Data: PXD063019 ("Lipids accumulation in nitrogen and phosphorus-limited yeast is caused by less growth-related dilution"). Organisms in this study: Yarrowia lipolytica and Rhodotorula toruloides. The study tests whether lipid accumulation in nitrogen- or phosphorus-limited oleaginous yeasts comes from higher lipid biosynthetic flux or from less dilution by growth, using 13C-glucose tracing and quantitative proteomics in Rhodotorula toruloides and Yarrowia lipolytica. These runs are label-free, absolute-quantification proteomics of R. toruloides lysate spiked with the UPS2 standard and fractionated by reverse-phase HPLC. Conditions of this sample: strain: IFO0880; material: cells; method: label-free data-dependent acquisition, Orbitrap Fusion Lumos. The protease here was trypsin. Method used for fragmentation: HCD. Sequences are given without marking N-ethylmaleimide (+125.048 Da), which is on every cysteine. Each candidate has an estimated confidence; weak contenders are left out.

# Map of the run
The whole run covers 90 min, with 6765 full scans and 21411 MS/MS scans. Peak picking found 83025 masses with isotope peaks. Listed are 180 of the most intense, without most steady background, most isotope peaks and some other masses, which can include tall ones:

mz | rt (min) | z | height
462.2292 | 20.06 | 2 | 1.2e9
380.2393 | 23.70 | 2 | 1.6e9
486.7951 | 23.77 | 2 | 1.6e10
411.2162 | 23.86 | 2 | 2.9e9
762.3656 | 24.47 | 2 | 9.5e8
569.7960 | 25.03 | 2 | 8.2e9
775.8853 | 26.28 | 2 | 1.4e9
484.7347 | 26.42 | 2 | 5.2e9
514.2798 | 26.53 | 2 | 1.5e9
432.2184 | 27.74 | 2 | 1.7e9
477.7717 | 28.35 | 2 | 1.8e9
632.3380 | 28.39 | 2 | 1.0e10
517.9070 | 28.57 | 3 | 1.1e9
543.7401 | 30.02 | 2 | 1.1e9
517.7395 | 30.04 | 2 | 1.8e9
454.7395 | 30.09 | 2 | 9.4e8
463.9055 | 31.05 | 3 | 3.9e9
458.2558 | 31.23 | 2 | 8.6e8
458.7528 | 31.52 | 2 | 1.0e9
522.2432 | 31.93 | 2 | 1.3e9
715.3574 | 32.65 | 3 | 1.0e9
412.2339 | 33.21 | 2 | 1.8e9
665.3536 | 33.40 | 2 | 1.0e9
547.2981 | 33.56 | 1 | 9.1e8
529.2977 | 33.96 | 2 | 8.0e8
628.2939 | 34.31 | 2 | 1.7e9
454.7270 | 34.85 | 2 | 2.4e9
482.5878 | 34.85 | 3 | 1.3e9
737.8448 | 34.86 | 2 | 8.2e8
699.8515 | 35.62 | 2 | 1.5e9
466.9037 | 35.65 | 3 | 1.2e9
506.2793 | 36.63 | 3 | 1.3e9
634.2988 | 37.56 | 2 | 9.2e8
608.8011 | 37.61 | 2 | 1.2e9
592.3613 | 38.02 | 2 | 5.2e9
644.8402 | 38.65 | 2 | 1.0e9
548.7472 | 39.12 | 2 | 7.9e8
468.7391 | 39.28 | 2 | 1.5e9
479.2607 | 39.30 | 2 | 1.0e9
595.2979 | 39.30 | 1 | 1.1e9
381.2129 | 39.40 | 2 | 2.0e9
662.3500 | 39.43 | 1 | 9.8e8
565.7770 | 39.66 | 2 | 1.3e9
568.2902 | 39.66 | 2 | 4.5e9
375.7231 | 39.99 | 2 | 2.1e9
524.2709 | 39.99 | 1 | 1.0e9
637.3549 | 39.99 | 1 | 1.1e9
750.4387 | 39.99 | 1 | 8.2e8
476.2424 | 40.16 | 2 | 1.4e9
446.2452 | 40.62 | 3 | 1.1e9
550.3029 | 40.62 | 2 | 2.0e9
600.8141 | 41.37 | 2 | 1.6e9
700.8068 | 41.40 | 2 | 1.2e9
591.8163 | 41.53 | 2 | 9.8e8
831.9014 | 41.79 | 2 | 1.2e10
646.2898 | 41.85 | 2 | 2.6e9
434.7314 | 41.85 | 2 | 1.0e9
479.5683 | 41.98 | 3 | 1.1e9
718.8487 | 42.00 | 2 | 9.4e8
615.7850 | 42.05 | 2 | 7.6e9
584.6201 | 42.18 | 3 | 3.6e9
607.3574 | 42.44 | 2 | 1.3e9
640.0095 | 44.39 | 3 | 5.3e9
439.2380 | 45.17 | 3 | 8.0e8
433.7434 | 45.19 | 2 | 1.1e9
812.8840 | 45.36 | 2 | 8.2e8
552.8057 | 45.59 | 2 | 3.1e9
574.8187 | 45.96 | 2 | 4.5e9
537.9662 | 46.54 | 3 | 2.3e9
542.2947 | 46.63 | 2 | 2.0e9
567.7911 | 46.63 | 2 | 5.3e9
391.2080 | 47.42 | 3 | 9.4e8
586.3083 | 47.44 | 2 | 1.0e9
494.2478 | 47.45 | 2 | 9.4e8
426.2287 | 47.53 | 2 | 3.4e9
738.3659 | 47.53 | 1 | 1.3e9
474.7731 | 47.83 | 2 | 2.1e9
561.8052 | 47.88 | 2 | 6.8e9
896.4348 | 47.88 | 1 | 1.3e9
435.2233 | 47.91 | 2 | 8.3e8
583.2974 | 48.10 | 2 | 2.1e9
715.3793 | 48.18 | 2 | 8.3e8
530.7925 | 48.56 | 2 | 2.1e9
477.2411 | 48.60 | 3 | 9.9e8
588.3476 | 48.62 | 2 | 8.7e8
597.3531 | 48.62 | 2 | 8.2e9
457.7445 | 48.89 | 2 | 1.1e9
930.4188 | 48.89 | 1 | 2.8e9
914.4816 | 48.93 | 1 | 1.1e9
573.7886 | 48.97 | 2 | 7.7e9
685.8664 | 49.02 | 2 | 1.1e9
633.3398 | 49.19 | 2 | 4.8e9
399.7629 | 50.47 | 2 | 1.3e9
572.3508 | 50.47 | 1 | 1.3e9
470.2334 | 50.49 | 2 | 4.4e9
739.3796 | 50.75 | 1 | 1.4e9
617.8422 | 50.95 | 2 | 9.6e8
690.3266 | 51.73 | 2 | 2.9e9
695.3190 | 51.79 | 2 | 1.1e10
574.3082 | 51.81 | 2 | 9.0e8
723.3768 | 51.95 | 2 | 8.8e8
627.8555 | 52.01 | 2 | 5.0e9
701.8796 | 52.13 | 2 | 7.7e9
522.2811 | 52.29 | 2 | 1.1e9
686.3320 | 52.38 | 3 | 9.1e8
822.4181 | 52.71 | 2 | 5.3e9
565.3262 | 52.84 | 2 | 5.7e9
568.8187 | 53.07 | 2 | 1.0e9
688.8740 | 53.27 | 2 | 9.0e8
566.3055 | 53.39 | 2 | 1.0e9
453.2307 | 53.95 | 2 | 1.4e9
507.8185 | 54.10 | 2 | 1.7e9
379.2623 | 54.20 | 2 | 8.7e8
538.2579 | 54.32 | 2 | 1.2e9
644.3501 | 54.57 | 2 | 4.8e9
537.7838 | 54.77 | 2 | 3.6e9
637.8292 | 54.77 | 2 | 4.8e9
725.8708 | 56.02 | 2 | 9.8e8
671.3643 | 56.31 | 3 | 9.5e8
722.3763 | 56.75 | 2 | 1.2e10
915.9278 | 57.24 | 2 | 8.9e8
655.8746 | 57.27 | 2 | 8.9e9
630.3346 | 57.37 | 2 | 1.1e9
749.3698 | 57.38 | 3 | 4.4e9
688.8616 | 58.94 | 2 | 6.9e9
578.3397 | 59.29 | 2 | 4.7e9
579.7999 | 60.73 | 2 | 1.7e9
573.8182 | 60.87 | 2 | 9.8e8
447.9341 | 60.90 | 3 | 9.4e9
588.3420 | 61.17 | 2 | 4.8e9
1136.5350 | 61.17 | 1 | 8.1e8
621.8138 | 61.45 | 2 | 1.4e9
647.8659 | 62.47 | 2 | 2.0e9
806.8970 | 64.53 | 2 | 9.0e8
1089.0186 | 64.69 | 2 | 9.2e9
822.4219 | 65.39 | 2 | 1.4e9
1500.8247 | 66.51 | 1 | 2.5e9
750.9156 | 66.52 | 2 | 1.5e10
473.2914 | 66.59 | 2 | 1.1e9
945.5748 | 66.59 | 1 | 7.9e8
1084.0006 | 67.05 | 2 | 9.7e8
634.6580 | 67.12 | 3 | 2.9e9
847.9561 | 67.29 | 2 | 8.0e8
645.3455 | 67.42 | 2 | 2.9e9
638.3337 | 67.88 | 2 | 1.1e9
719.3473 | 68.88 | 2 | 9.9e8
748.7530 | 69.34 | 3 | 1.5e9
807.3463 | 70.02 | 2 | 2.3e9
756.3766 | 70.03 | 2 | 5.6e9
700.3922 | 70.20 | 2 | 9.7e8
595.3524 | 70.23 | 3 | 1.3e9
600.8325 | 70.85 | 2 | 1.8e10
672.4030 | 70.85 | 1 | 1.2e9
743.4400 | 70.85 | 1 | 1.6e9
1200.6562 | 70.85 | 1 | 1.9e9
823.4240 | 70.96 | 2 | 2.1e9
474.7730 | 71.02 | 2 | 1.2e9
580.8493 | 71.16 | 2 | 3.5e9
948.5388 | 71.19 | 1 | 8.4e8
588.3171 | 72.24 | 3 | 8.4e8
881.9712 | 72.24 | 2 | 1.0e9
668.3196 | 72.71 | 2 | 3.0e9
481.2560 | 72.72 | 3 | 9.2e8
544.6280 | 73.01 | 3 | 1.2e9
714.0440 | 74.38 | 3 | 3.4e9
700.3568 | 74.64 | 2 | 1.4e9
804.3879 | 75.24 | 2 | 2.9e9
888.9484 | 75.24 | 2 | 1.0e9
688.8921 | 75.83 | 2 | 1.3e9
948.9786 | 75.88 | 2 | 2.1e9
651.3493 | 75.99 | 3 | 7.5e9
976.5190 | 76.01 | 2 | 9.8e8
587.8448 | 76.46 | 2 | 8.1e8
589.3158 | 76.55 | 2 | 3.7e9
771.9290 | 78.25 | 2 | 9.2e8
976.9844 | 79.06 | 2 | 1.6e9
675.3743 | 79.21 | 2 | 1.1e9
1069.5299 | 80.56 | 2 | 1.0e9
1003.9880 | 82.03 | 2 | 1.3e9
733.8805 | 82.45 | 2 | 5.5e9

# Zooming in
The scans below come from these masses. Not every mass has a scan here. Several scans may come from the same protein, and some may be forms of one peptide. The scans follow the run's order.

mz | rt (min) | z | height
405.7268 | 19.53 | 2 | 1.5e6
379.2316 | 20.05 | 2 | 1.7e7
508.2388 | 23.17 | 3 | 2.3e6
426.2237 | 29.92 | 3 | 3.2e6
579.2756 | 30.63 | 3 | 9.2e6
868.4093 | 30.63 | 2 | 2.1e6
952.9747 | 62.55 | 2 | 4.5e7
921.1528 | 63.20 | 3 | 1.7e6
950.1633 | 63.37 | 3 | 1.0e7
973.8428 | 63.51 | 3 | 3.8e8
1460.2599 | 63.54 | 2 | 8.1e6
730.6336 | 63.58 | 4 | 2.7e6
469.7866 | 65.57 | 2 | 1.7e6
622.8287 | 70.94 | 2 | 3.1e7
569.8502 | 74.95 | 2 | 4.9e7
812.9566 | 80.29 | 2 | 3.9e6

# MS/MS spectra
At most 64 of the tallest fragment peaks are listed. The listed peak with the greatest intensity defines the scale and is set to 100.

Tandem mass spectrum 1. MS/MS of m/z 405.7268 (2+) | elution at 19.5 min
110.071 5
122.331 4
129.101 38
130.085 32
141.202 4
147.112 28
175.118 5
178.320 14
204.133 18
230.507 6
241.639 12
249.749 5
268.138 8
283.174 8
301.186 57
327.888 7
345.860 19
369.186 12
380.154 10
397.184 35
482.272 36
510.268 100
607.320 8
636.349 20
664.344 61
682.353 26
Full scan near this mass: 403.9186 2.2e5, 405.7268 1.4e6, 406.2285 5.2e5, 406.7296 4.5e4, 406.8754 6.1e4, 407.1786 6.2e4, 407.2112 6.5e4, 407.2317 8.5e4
Possible peptides:
1) (-17.03)-QREIPGK, probable, 85%
Protein: Glycerol-3-phosphate dehydrogenase [NAD(+)] (FGENESH: predicted gene_6.87, A0A0K3CC60)
Labelled peaks: 510.27 [b4], 664.34 [b6], 301.19 [y3], 129.10 [y1-H2O], 482.27 [a4], 397.18 [b3], 130.09 [y1-NH3], 147.11 [y1], 636.35 [a6], 204.13 [y2], 369.19 [a3], 380.15 [b3-NH3], 607.32 [b5], 283.17 [y3-H2O], 268.14 [b2]

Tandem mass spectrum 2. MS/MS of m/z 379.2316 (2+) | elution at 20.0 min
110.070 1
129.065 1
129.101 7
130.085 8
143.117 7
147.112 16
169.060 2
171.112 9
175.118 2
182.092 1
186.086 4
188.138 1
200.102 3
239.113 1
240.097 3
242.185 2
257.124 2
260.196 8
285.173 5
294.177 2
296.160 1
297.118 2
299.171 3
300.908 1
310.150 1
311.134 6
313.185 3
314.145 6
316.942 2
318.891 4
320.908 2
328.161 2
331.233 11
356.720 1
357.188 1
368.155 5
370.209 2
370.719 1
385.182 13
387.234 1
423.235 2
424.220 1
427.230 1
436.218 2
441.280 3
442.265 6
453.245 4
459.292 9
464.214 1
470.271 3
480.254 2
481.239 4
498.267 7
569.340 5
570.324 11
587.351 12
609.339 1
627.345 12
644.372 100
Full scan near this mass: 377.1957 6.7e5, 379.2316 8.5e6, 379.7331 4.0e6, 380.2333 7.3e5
Possible peptides:
1) LGQQALK, confident, 99%
Protein: Coatomer subunit alpha (RHTO0S_13e04566g, A0A061BGH0)
Labelled peaks: 644.37 [y6], 147.11 [y1], 385.18 [int. GQQA], 587.35 [y5], 627.35 [y6-NH3], 570.32 [y5-NH3], 331.23 [y3], 171.11 [b2], 459.29 [y4], 260.20 [y2], 130.09 [y1-NH3], 143.12 [a2], 129.10 [y1-H2O], 498.27 [b5], 314.15 [int. GQQ], 442.27 [y4-NH3], 186.09 [int. GQ], 481.24 [b5-NH3], 470.27 [a5], 313.19 [int. QAL], 441.28 [y4-H2O], 299.17 [b3], 200.10 [int. QA], 257.12 [int. QQ], 242.19 [y2-H2O], 328.16 [int. QQA], 480.25 [b5-H2O], 294.18 [y5²⁺], 370.72 [precursor-NH3²⁺], 427.23 [b4]

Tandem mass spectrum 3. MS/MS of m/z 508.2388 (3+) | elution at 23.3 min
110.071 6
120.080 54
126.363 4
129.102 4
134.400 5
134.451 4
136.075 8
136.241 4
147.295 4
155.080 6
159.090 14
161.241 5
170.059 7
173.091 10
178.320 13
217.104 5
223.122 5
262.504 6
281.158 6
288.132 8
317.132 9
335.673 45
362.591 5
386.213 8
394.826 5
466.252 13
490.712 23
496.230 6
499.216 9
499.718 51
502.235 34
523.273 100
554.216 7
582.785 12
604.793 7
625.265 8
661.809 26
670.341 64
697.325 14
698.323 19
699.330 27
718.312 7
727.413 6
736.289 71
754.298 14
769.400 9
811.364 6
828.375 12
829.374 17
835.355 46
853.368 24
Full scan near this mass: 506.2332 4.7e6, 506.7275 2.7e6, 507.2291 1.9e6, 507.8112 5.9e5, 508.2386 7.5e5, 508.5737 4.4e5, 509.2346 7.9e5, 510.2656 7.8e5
Possible peptides:
1) EASAHEEVFGGRPH, confident, 99%
Protein: CNH domain-containing protein (AAT19DRAFT_16176, A0A2T0A5Y1)
Labelled peaks: 523.27 [y5], 736.29 [b7-H2O], 670.34 [y6], 120.08 [imm. F], 835.36 [b8-H2O], 335.67 [y6²⁺], 502.24 [precursor-H2O³⁺], 661.81 [y12²⁺], 853.37 [b8], 754.30 [b7], 697.33 [y13²⁺], 466.25 [y4], 582.79 [y10²⁺], 173.09 [a2], 769.40 [y7], 625.27 [b6], 110.07 [imm. H]

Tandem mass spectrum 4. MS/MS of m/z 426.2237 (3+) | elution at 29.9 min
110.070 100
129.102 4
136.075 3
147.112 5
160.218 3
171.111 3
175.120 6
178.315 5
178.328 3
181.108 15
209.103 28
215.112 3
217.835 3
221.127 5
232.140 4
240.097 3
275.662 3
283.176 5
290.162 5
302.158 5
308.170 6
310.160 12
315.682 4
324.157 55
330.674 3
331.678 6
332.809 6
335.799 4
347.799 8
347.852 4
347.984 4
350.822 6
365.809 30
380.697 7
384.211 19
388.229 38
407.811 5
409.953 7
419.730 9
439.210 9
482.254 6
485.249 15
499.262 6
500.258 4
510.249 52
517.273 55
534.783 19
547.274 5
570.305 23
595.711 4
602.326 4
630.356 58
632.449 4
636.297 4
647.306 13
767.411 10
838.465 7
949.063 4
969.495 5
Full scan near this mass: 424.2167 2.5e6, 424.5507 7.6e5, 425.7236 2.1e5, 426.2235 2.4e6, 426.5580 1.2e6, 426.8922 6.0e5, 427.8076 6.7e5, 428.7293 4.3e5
Possible peptides:
1) HAVMAHLEGVGR, confident, 99%
Protein: CNH domain-containing protein (AAT19DRAFT_16176, A0A2T0A5Y1)
Labelled peaks: 110.07 [imm. H], 630.36 [y6], 324.16 [b6²⁺], 517.27 [y5], 510.25 [b5], 388.23 [y4], 209.10 [b2], 570.31 [y11²⁺], 384.21 [y7²⁺], 534.78 [y10²⁺], 485.25 [y9²⁺], 181.11 [a2], 647.31 [b6], 767.41 [y7], 419.73 [y8²⁺], 439.21 [b4], 380.70 [b7²⁺], 482.25 [a5], 308.17 [b3], 175.12 [y1], 499.26 [y5-H2O], 969.50 [y9], 290.16 [b3-H2O], 232.14 [y2], 315.68 [y6²⁺], 215.11 [y2-NH3], 171.11 [int. AV]

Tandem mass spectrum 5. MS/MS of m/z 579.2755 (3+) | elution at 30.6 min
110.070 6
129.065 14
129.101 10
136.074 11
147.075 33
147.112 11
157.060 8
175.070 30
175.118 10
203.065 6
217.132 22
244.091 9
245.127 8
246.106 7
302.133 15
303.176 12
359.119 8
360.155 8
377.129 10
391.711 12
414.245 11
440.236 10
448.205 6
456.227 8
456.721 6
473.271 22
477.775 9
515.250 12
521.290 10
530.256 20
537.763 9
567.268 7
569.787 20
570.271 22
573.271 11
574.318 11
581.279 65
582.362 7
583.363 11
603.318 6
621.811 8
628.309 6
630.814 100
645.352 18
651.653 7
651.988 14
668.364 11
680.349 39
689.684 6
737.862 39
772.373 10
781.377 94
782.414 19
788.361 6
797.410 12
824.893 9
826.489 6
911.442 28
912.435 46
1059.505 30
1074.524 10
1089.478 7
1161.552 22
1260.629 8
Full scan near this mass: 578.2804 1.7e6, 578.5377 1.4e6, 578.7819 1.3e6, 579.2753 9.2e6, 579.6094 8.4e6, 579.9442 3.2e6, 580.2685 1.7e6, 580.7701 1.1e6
Possible peptides:
1) SSSDVVSYEHATPGTAK, confident, 99%
Protein: P-type phospholipid transporter (FGENESH: predicted gene_10.105, A0A0K3CL41)
Labelled peaks: 630.81 [y12²⁺], 781.38 [y15²⁺], 581.28 [y11²⁺], 737.86 [y14²⁺], 680.35 [y13²⁺], 147.08 [a2], 175.07 [b2], 1161.55 [y11], 473.27 [y5], 782.41 [y8], 645.35 [y7], 302.13 [int. SDV], 391.71 [y8²⁺], 136.07 [imm. Y], 574.32 [y6], 573.27 [precursor-H2O³⁺], 147.11 [y1], 377.13 [b4], 772.37 [y15-H2O²⁺], 1074.52 [y10], 129.10 [y1-H2O], 537.76 [y10²⁺], 244.09 [b3-H2O], 824.89 [y16²⁺], 456.23 [y9²⁺], 621.81 [y12-H2O²⁺], 157.06 [b2-H2O], 359.12 [b4-H2O], 1260.63 [y12], 203.07 [int. SD], 110.07 [imm. H]

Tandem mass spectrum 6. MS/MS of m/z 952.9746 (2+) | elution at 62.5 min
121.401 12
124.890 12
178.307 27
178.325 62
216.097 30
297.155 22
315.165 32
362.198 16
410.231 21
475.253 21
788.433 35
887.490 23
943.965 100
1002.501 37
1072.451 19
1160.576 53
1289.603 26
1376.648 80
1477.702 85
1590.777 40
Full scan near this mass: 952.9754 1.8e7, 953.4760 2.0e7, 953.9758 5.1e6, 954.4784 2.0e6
Possible peptides:
1) QSVLTSESADVAELAQEK, confident, 99%
Protein: Nucleic acid-binding protein (FGENESH: predicted gene_8.117, A0A0K3CML8)
Labelled peaks: 943.97 [precursor-H2O²⁺], 1477.70 [y14], 1376.65 [y13], 1160.58 [y11], 1590.78 [y15], 1002.50 [y9], 315.17 [b3], 216.10 [b2], 1289.60 [y12], 887.49 [y8], 297.16 [b3-H2O], 475.25 [y4]

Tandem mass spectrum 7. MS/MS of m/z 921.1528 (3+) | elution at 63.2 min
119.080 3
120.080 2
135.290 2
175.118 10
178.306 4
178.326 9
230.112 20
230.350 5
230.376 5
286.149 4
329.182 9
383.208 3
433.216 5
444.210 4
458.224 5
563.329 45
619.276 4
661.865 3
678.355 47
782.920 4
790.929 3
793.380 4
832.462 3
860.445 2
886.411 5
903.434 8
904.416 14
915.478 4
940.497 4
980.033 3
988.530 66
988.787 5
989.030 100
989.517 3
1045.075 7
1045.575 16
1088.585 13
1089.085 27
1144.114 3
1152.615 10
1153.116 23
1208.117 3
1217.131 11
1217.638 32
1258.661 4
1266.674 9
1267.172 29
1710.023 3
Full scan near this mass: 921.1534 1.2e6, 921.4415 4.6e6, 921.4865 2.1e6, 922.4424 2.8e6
Possible peptides:
1) TQVEQSLPSQVELPESVQVGTRPPR, probable, 90%
Protein: Nucleic acid-binding protein (FGENESH: predicted gene_8.117, A0A0K3CML8)
Labelled peaks: 989.03 [y18²⁺ isotope], 988.53 [y18²⁺], 1217.64 [y22²⁺ isotope], 1089.09 [y20²⁺ isotope], 1153.12 [y21²⁺ isotope], 230.11 [b2], 1045.58 [y19²⁺ isotope], 1088.59 [y20²⁺], 1217.13 [y22²⁺], 1152.62 [y21²⁺], 175.12 [y1], 329.18 [b3], 1266.67 [y23²⁺], 1045.08 [y19²⁺], 458.22 [b4], 444.21 [int. VEQS], 782.92 [y14²⁺], 915.48 [precursor-NH3³⁺], 661.87 [y12²⁺], 1208.12 [y22-H2O²⁺], 1144.11 [y21-NH3²⁺], 832.46 [y15²⁺], 980.03 [y18-NH3²⁺]

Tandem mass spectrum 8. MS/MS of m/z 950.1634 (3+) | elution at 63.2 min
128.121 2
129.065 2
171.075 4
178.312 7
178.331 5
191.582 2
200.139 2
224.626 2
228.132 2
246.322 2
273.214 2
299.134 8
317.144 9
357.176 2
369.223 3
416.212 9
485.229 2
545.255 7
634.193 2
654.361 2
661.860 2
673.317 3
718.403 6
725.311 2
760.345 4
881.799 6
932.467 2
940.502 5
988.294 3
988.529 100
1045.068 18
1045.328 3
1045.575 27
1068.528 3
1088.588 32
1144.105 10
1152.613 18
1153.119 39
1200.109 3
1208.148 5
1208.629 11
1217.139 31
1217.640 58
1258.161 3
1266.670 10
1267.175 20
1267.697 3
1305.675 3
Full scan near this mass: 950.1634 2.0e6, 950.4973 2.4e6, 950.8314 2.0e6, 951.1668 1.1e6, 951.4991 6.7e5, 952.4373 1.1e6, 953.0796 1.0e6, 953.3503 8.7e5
Compared with scan 7, the neutral mass is about 87.03 Da heavier. The peaks in common include scan 7's y12²⁺, y18²⁺, y19²⁺, y20²⁺, y21²⁺, y22²⁺ and y23²⁺. Shifted by that mass: that scan's b2 to 317.14 (b3 here), b3 to 416.21 (b4 here), b4 to 545.26 (b5 here).
Possible peptides:
1) STQVEQSLPSQVELPESVQVGTRPPR, probable, 90%
Protein: Nucleic acid-binding protein (FGENESH: predicted gene_8.117, A0A0K3CML8)
Labelled peaks: 988.53 [y18²⁺], 1217.64 [y22²⁺ isotope], 1153.12 [y21²⁺ isotope], 1088.59 [y20²⁺], 1217.14 [y22²⁺], 1045.58 [y19²⁺ isotope], 1267.18 [y23²⁺ isotope], 1152.61 [y21²⁺], 1045.07 [y19²⁺], 1208.63 [y11-NH3], 1144.11 [y21-NH3²⁺], 1266.67 [y23²⁺], 416.21 [b4], 317.14 [b3], 299.13 [b3-H2O], 545.26 [b5], 718.40 [y13²⁺], 760.35 [b7], 171.08 [b2-H2O], 1258.16 [y23-NH3²⁺], 673.32 [b6], 369.22 [y3], 357.18 [int. QVE], 200.14 [int. QV-CO], 661.86 [y12²⁺], 228.13 [int. QV]

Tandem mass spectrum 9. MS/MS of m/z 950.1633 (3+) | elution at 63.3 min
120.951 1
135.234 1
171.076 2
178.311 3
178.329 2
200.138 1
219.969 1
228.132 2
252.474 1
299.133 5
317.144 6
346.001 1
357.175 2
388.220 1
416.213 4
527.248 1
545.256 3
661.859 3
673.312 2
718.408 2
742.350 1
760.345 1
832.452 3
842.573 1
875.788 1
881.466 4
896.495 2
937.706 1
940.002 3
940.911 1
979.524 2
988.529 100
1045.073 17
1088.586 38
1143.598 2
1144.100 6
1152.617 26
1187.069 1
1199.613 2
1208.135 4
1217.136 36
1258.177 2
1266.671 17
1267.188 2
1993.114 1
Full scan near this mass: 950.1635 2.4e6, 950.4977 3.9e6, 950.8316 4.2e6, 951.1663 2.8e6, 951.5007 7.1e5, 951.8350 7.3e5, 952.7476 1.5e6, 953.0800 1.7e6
Same precursor as scan 8 and at about the same time. Recurring here: that scan's y12²⁺, y13²⁺, y18²⁺, y19²⁺, y20²⁺, y21²⁺, y22²⁺ and y23²⁺.
Possible peptides:
1) STQVEQSLPSQVELPESVQVGTRPPR, probable, 90%
Protein: Nucleic acid-binding protein (FGENESH: predicted gene_8.117, A0A0K3CML8)
Labelled peaks: 988.53 [y18²⁺], 1088.59 [y20²⁺], 1217.14 [y22²⁺], 1152.62 [y21²⁺], 1045.07 [y19²⁺], 1266.67 [y23²⁺], 317.14 [b3], 1144.10 [y21-NH3²⁺], 299.13 [b3-H2O], 416.21 [b4], 1208.14 [y22-H2O²⁺], 940.00 [y17²⁺], 545.26 [b5], 832.45 [y15²⁺], 661.86 [y12²⁺], 357.18 [int. QVE], 171.08 [b2-H2O], 718.41 [y13²⁺], 228.13 [int. QV], 673.31 [b6], 979.52 [y18-H2O²⁺], 388.22 [a4], 527.25 [b5-H2O], 760.35 [b7], 200.14 [int. QV-CO]

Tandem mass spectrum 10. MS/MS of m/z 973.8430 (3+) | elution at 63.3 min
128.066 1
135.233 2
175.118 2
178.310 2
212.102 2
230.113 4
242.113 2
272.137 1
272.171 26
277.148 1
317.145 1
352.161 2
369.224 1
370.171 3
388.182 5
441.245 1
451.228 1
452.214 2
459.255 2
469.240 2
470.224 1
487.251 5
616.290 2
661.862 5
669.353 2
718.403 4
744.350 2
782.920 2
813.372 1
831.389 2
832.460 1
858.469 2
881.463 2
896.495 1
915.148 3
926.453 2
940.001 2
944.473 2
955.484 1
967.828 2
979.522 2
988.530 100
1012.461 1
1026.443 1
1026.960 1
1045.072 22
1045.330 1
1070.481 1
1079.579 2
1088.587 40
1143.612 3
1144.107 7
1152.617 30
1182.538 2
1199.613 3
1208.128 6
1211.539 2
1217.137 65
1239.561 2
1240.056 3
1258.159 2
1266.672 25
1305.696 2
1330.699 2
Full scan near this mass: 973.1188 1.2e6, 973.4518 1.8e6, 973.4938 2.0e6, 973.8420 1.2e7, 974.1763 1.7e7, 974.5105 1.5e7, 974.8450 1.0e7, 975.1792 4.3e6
Against scan 8, the neutral mass is about 71.04 Da heavier. Recurring here: that scan's y12²⁺, y13²⁺, y18²⁺, y19²⁺, y20²⁺, y21²⁺, y22²⁺ and y23²⁺. Moved by the same mass: that scan's b3 to 388.18 (b4 here), b4 to 487.25 (b5 here), b5 to 616.29 (b6 here), b6 to 744.35 (b7 here), b7 to 831.39 (b8 here).
Possible peptides:
1) ASTQVEQSLPSQVELPESVQVGTRPPR, confident, 99%
Protein: Nucleic acid-binding protein (FGENESH: predicted gene_8.117, A0A0K3CML8)
Labelled peaks: 988.53 [y18²⁺], 1217.14 [y22²⁺], 1088.59 [y20²⁺], 1152.62 [y21²⁺], 272.17 [y2], 1266.67 [y23²⁺], 1045.07 [y19²⁺], 1144.11 [y21-NH3²⁺], 1208.13 [y22-H2O²⁺], 487.25 [b5], 388.18 [b4], 661.86 [y12²⁺], 718.40 [y13²⁺], 230.11 [int. TQ], 370.17 [b4-H2O], 1143.61 [y21-H2O²⁺], 926.45 [b9-H2O], 782.92 [y14²⁺], 1258.16 [y23-NH3²⁺], 1330.70 [y24²⁺], 979.52 [y18-H2O²⁺], 212.10 [int. TQ-H2O], 831.39 [b8], 940.00 [y17²⁺], 469.24 [b5-H2O], 242.11 [b3-H2O], 744.35 [b7], 459.26 [a5], 175.12 [y1], 1305.70 [y12-NH3], 944.47 [b9], 616.29 [b6], 832.46 [y15²⁺], 813.37 [b8-H2O], 369.22 [y3], 470.22 [b5-NH3], 317.15 [int. STQ], 896.50 [y16²⁺]

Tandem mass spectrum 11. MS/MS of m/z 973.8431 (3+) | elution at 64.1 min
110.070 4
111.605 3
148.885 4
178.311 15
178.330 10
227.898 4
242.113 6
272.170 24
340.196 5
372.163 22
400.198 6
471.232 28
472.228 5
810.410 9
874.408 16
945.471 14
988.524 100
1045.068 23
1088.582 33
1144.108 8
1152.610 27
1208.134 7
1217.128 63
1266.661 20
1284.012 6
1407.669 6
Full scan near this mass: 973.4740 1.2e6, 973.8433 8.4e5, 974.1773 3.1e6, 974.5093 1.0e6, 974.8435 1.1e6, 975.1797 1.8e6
Same precursor as scan 10. Recurring here: that scan's y2, y18²⁺, y19²⁺, y20²⁺, y21²⁺, y22²⁺ and y23²⁺.
Possible peptides:
1) ASTQVEQSLPSQVELPESVQVGTRPPR, probable, 90%
Protein: Nucleic acid-binding protein (FGENESH: predicted gene_8.117, A0A0K3CML8)
Labelled peaks: 988.52 [y18²⁺], 1217.13 [y22²⁺], 1088.58 [y20²⁺], 1152.61 [y21²⁺], 272.17 [y2], 1045.07 [y19²⁺], 1266.66 [y23²⁺], 1208.13 [y22-H2O²⁺], 242.11 [b3-H2O]

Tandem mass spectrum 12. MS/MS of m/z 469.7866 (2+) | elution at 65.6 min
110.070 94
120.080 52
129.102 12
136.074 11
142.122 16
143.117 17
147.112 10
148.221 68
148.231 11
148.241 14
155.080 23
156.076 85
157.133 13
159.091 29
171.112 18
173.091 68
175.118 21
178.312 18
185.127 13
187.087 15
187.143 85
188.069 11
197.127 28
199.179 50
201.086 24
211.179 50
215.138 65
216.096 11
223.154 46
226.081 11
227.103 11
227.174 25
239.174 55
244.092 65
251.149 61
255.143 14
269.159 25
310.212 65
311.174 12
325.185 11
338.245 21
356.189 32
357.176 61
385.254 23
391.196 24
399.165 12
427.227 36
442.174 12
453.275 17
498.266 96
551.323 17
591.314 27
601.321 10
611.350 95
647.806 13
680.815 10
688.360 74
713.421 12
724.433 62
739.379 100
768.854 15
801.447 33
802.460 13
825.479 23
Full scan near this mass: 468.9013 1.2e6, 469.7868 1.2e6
Possible peptides:
1) LTLLAASLH, confident, 99%
Protein: Coatomer subunit alpha (RHTO0S_13e04566g, A0A061BGH0)
Labelled peaks: 498.27 [y5], 611.35 [y6], 110.07 [imm. H], 156.08 [y1], 187.14 [a2], 215.14 [b2], 310.21 [b3-H2O], 724.43 [y7], 251.15 [y2-H2O], 427.23 [y4], 356.19 [y3], 197.13 [b2-H2O], 269.16 [y2], 825.48 [y8]

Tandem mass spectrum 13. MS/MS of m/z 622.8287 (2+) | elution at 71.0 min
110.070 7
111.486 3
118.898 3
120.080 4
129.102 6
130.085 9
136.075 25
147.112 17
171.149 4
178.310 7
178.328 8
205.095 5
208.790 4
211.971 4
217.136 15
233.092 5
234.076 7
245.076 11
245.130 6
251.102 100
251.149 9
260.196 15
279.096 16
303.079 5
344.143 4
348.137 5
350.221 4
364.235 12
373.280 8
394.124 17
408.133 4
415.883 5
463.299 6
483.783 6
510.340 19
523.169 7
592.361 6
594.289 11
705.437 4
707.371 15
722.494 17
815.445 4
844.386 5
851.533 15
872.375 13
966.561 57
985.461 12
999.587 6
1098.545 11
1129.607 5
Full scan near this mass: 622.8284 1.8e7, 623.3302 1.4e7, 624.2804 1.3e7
Possible peptides:
1) N(+0.98)YDEVLHIIK, confident, 98%
Protein: Coatomer subunit alpha (RHTO0S_13e04566g, A0A061BGH0)
Labelled peaks: 251.10 [a2], 966.56 [y8], 136.08 [imm. Y], 510.34 [y4], 722.49 [y6], 147.11 [y1], 394.12 [b3], 279.10 [b2], 851.53 [y7], 260.20 [y2], 872.38 [b7], 985.46 [b8], 364.24 [int. LHI], 245.08 [int. DE], 1098.55 [b9], 251.15 [int. LH], 130.09 [y1-NH3], 373.28 [y3], 523.17 [b4], 110.07 [imm. H], 129.10 [y1-H2O], 483.78 [y8²⁺], 463.30 [int. VLHI], 844.39 [a7], 344.14 [int. DEV], 350.22 [int. VLH]

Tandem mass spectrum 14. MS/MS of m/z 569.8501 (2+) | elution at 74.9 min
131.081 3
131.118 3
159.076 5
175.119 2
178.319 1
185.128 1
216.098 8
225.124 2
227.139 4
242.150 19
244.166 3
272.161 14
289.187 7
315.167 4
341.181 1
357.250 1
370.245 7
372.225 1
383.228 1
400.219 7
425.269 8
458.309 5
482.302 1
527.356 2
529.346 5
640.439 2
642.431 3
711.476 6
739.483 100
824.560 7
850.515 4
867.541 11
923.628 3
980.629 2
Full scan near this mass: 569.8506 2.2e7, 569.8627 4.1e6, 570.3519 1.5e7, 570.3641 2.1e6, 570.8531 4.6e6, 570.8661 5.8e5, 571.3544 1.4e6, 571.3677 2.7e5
Possible peptides:
1) SALQPLAGLIR, confident, 99%
Protein: Actin-related protein Arp4p (FGENESH: predicted gene_12.197, A0A0K3CSL1)
Labelled peaks: 739.48 [y7], 242.15 [int. LQ], 272.16 [b3], 867.54 [y8], 370.25 [y7²⁺], 400.22 [b4], 159.08 [b2], 529.35 [y5], 458.31 [y4], 850.52 [y8-NH3], 244.17 [a3], 131.08 [a2], 642.43 [y6], 980.63 [y9], 175.12 [y1], 372.23 [a4], 482.30 [y9-NH3²⁺], 185.13 [int. AL]

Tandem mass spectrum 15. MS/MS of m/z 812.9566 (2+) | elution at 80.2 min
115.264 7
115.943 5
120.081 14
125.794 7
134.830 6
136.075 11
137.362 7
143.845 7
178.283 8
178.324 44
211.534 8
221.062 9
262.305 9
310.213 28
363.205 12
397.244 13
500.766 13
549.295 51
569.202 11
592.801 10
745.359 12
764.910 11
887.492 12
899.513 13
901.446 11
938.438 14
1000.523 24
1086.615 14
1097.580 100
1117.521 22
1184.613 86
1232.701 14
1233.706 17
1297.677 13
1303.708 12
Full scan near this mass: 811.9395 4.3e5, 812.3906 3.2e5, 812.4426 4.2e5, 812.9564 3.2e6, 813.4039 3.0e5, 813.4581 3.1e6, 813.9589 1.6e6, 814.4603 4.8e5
Possible peptides:
1) LTLISPPMADQLVAR, probable, 90%
Protein: P-type phospholipid transporter (FGENESH: predicted gene_10.105, A0A0K3CL41)
Labelled peaks: 1097.58 [y10], 1184.61 [y11], 549.30 [y10²⁺], 310.21 [b3-H2O], 1000.52 [y9], 500.77 [y9²⁺], 1297.68 [y12], 592.80 [y11²⁺]

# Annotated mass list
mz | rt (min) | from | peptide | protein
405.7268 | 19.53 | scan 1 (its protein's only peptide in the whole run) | (-17.03)-QREIPGK | Glycerol-3-phosphate dehydrogenase [NAD(+)] (A0A0K3CC60) (rests on one peptide)
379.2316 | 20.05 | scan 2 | LGQQALK | Coatomer subunit alpha (A0A061BGH0)
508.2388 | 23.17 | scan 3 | EASAHEEVFGGRPH | CNH domain-containing protein (A0A2T0A5Y1)
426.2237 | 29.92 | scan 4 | HAVMAHLEGVGR | CNH domain-containing protein (A0A2T0A5Y1)
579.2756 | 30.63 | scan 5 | SSSDVVSYEHATPGTAK | P-type phospholipid transporter (A0A0K3CL41)
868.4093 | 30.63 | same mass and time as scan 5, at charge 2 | SSSDVVSYEHATPGTAK | P-type phospholipid transporter (A0A0K3CL41)
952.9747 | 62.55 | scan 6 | QSVLTSESADVAELAQEK | Nucleic acid-binding protein (A0A0K3CML8)
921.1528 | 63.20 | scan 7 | TQVEQSLPSQVELPESVQVGTRPPR | Nucleic acid-binding protein (A0A0K3CML8)
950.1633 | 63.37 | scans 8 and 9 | STQVEQSLPSQVELPESVQVGTRPPR | Nucleic acid-binding protein (A0A0K3CML8)
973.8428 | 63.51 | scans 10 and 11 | ASTQVEQSLPSQVELPESVQVGTRPPR | Nucleic acid-binding protein (A0A0K3CML8)
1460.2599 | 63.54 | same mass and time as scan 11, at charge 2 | ASTQVEQSLPSQVELPESVQVGTRPPR | Nucleic acid-binding protein (A0A0K3CML8)
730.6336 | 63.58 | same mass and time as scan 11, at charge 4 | ASTQVEQSLPSQVELPESVQVGTRPPR | Nucleic acid-binding protein (A0A0K3CML8)
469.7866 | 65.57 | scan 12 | LTLLAASLH | Coatomer subunit alpha (A0A061BGH0)
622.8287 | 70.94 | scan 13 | N(+0.98)YDEVLHIIK | Coatomer subunit alpha (A0A061BGH0)
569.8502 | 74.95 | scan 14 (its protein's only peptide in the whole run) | SALQPLAGLIR | Actin-related protein Arp4p (A0A0K3CSL1) (rests on one peptide)
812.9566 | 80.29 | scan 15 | LTLISPPMADQLVAR | P-type phospholipid transporter (A0A0K3CL41)

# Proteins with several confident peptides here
- Scans 2, 12 and 13: 3 peptides of Coatomer subunit alpha (RHTO0S_13e04566g, A0A061BGH0). These scans cover residues 23-31, 616-625 and 686-692 of its 1241 residues.
- Scans 3 and 4: 2 peptides of CNH domain-containing protein (AAT19DRAFT_16176, A0A2T0A5Y1). These scans cover residues 551-564 and 862-873 of its 1133 residues.
- Scans 5 and 15: 2 peptides of P-type phospholipid transporter (FGENESH: predicted gene_10.105, A0A0K3CL41). These scans cover residues 421-437 and 807-821 of its 1858 residues.
- Scans 6, 7, 8, 9, 10 and 11: 4 peptides of Nucleic acid-binding protein (FGENESH: predicted gene_8.117, A0A0K3CML8). These scans cover residues 43-69 and 170-187 of its 213 residues.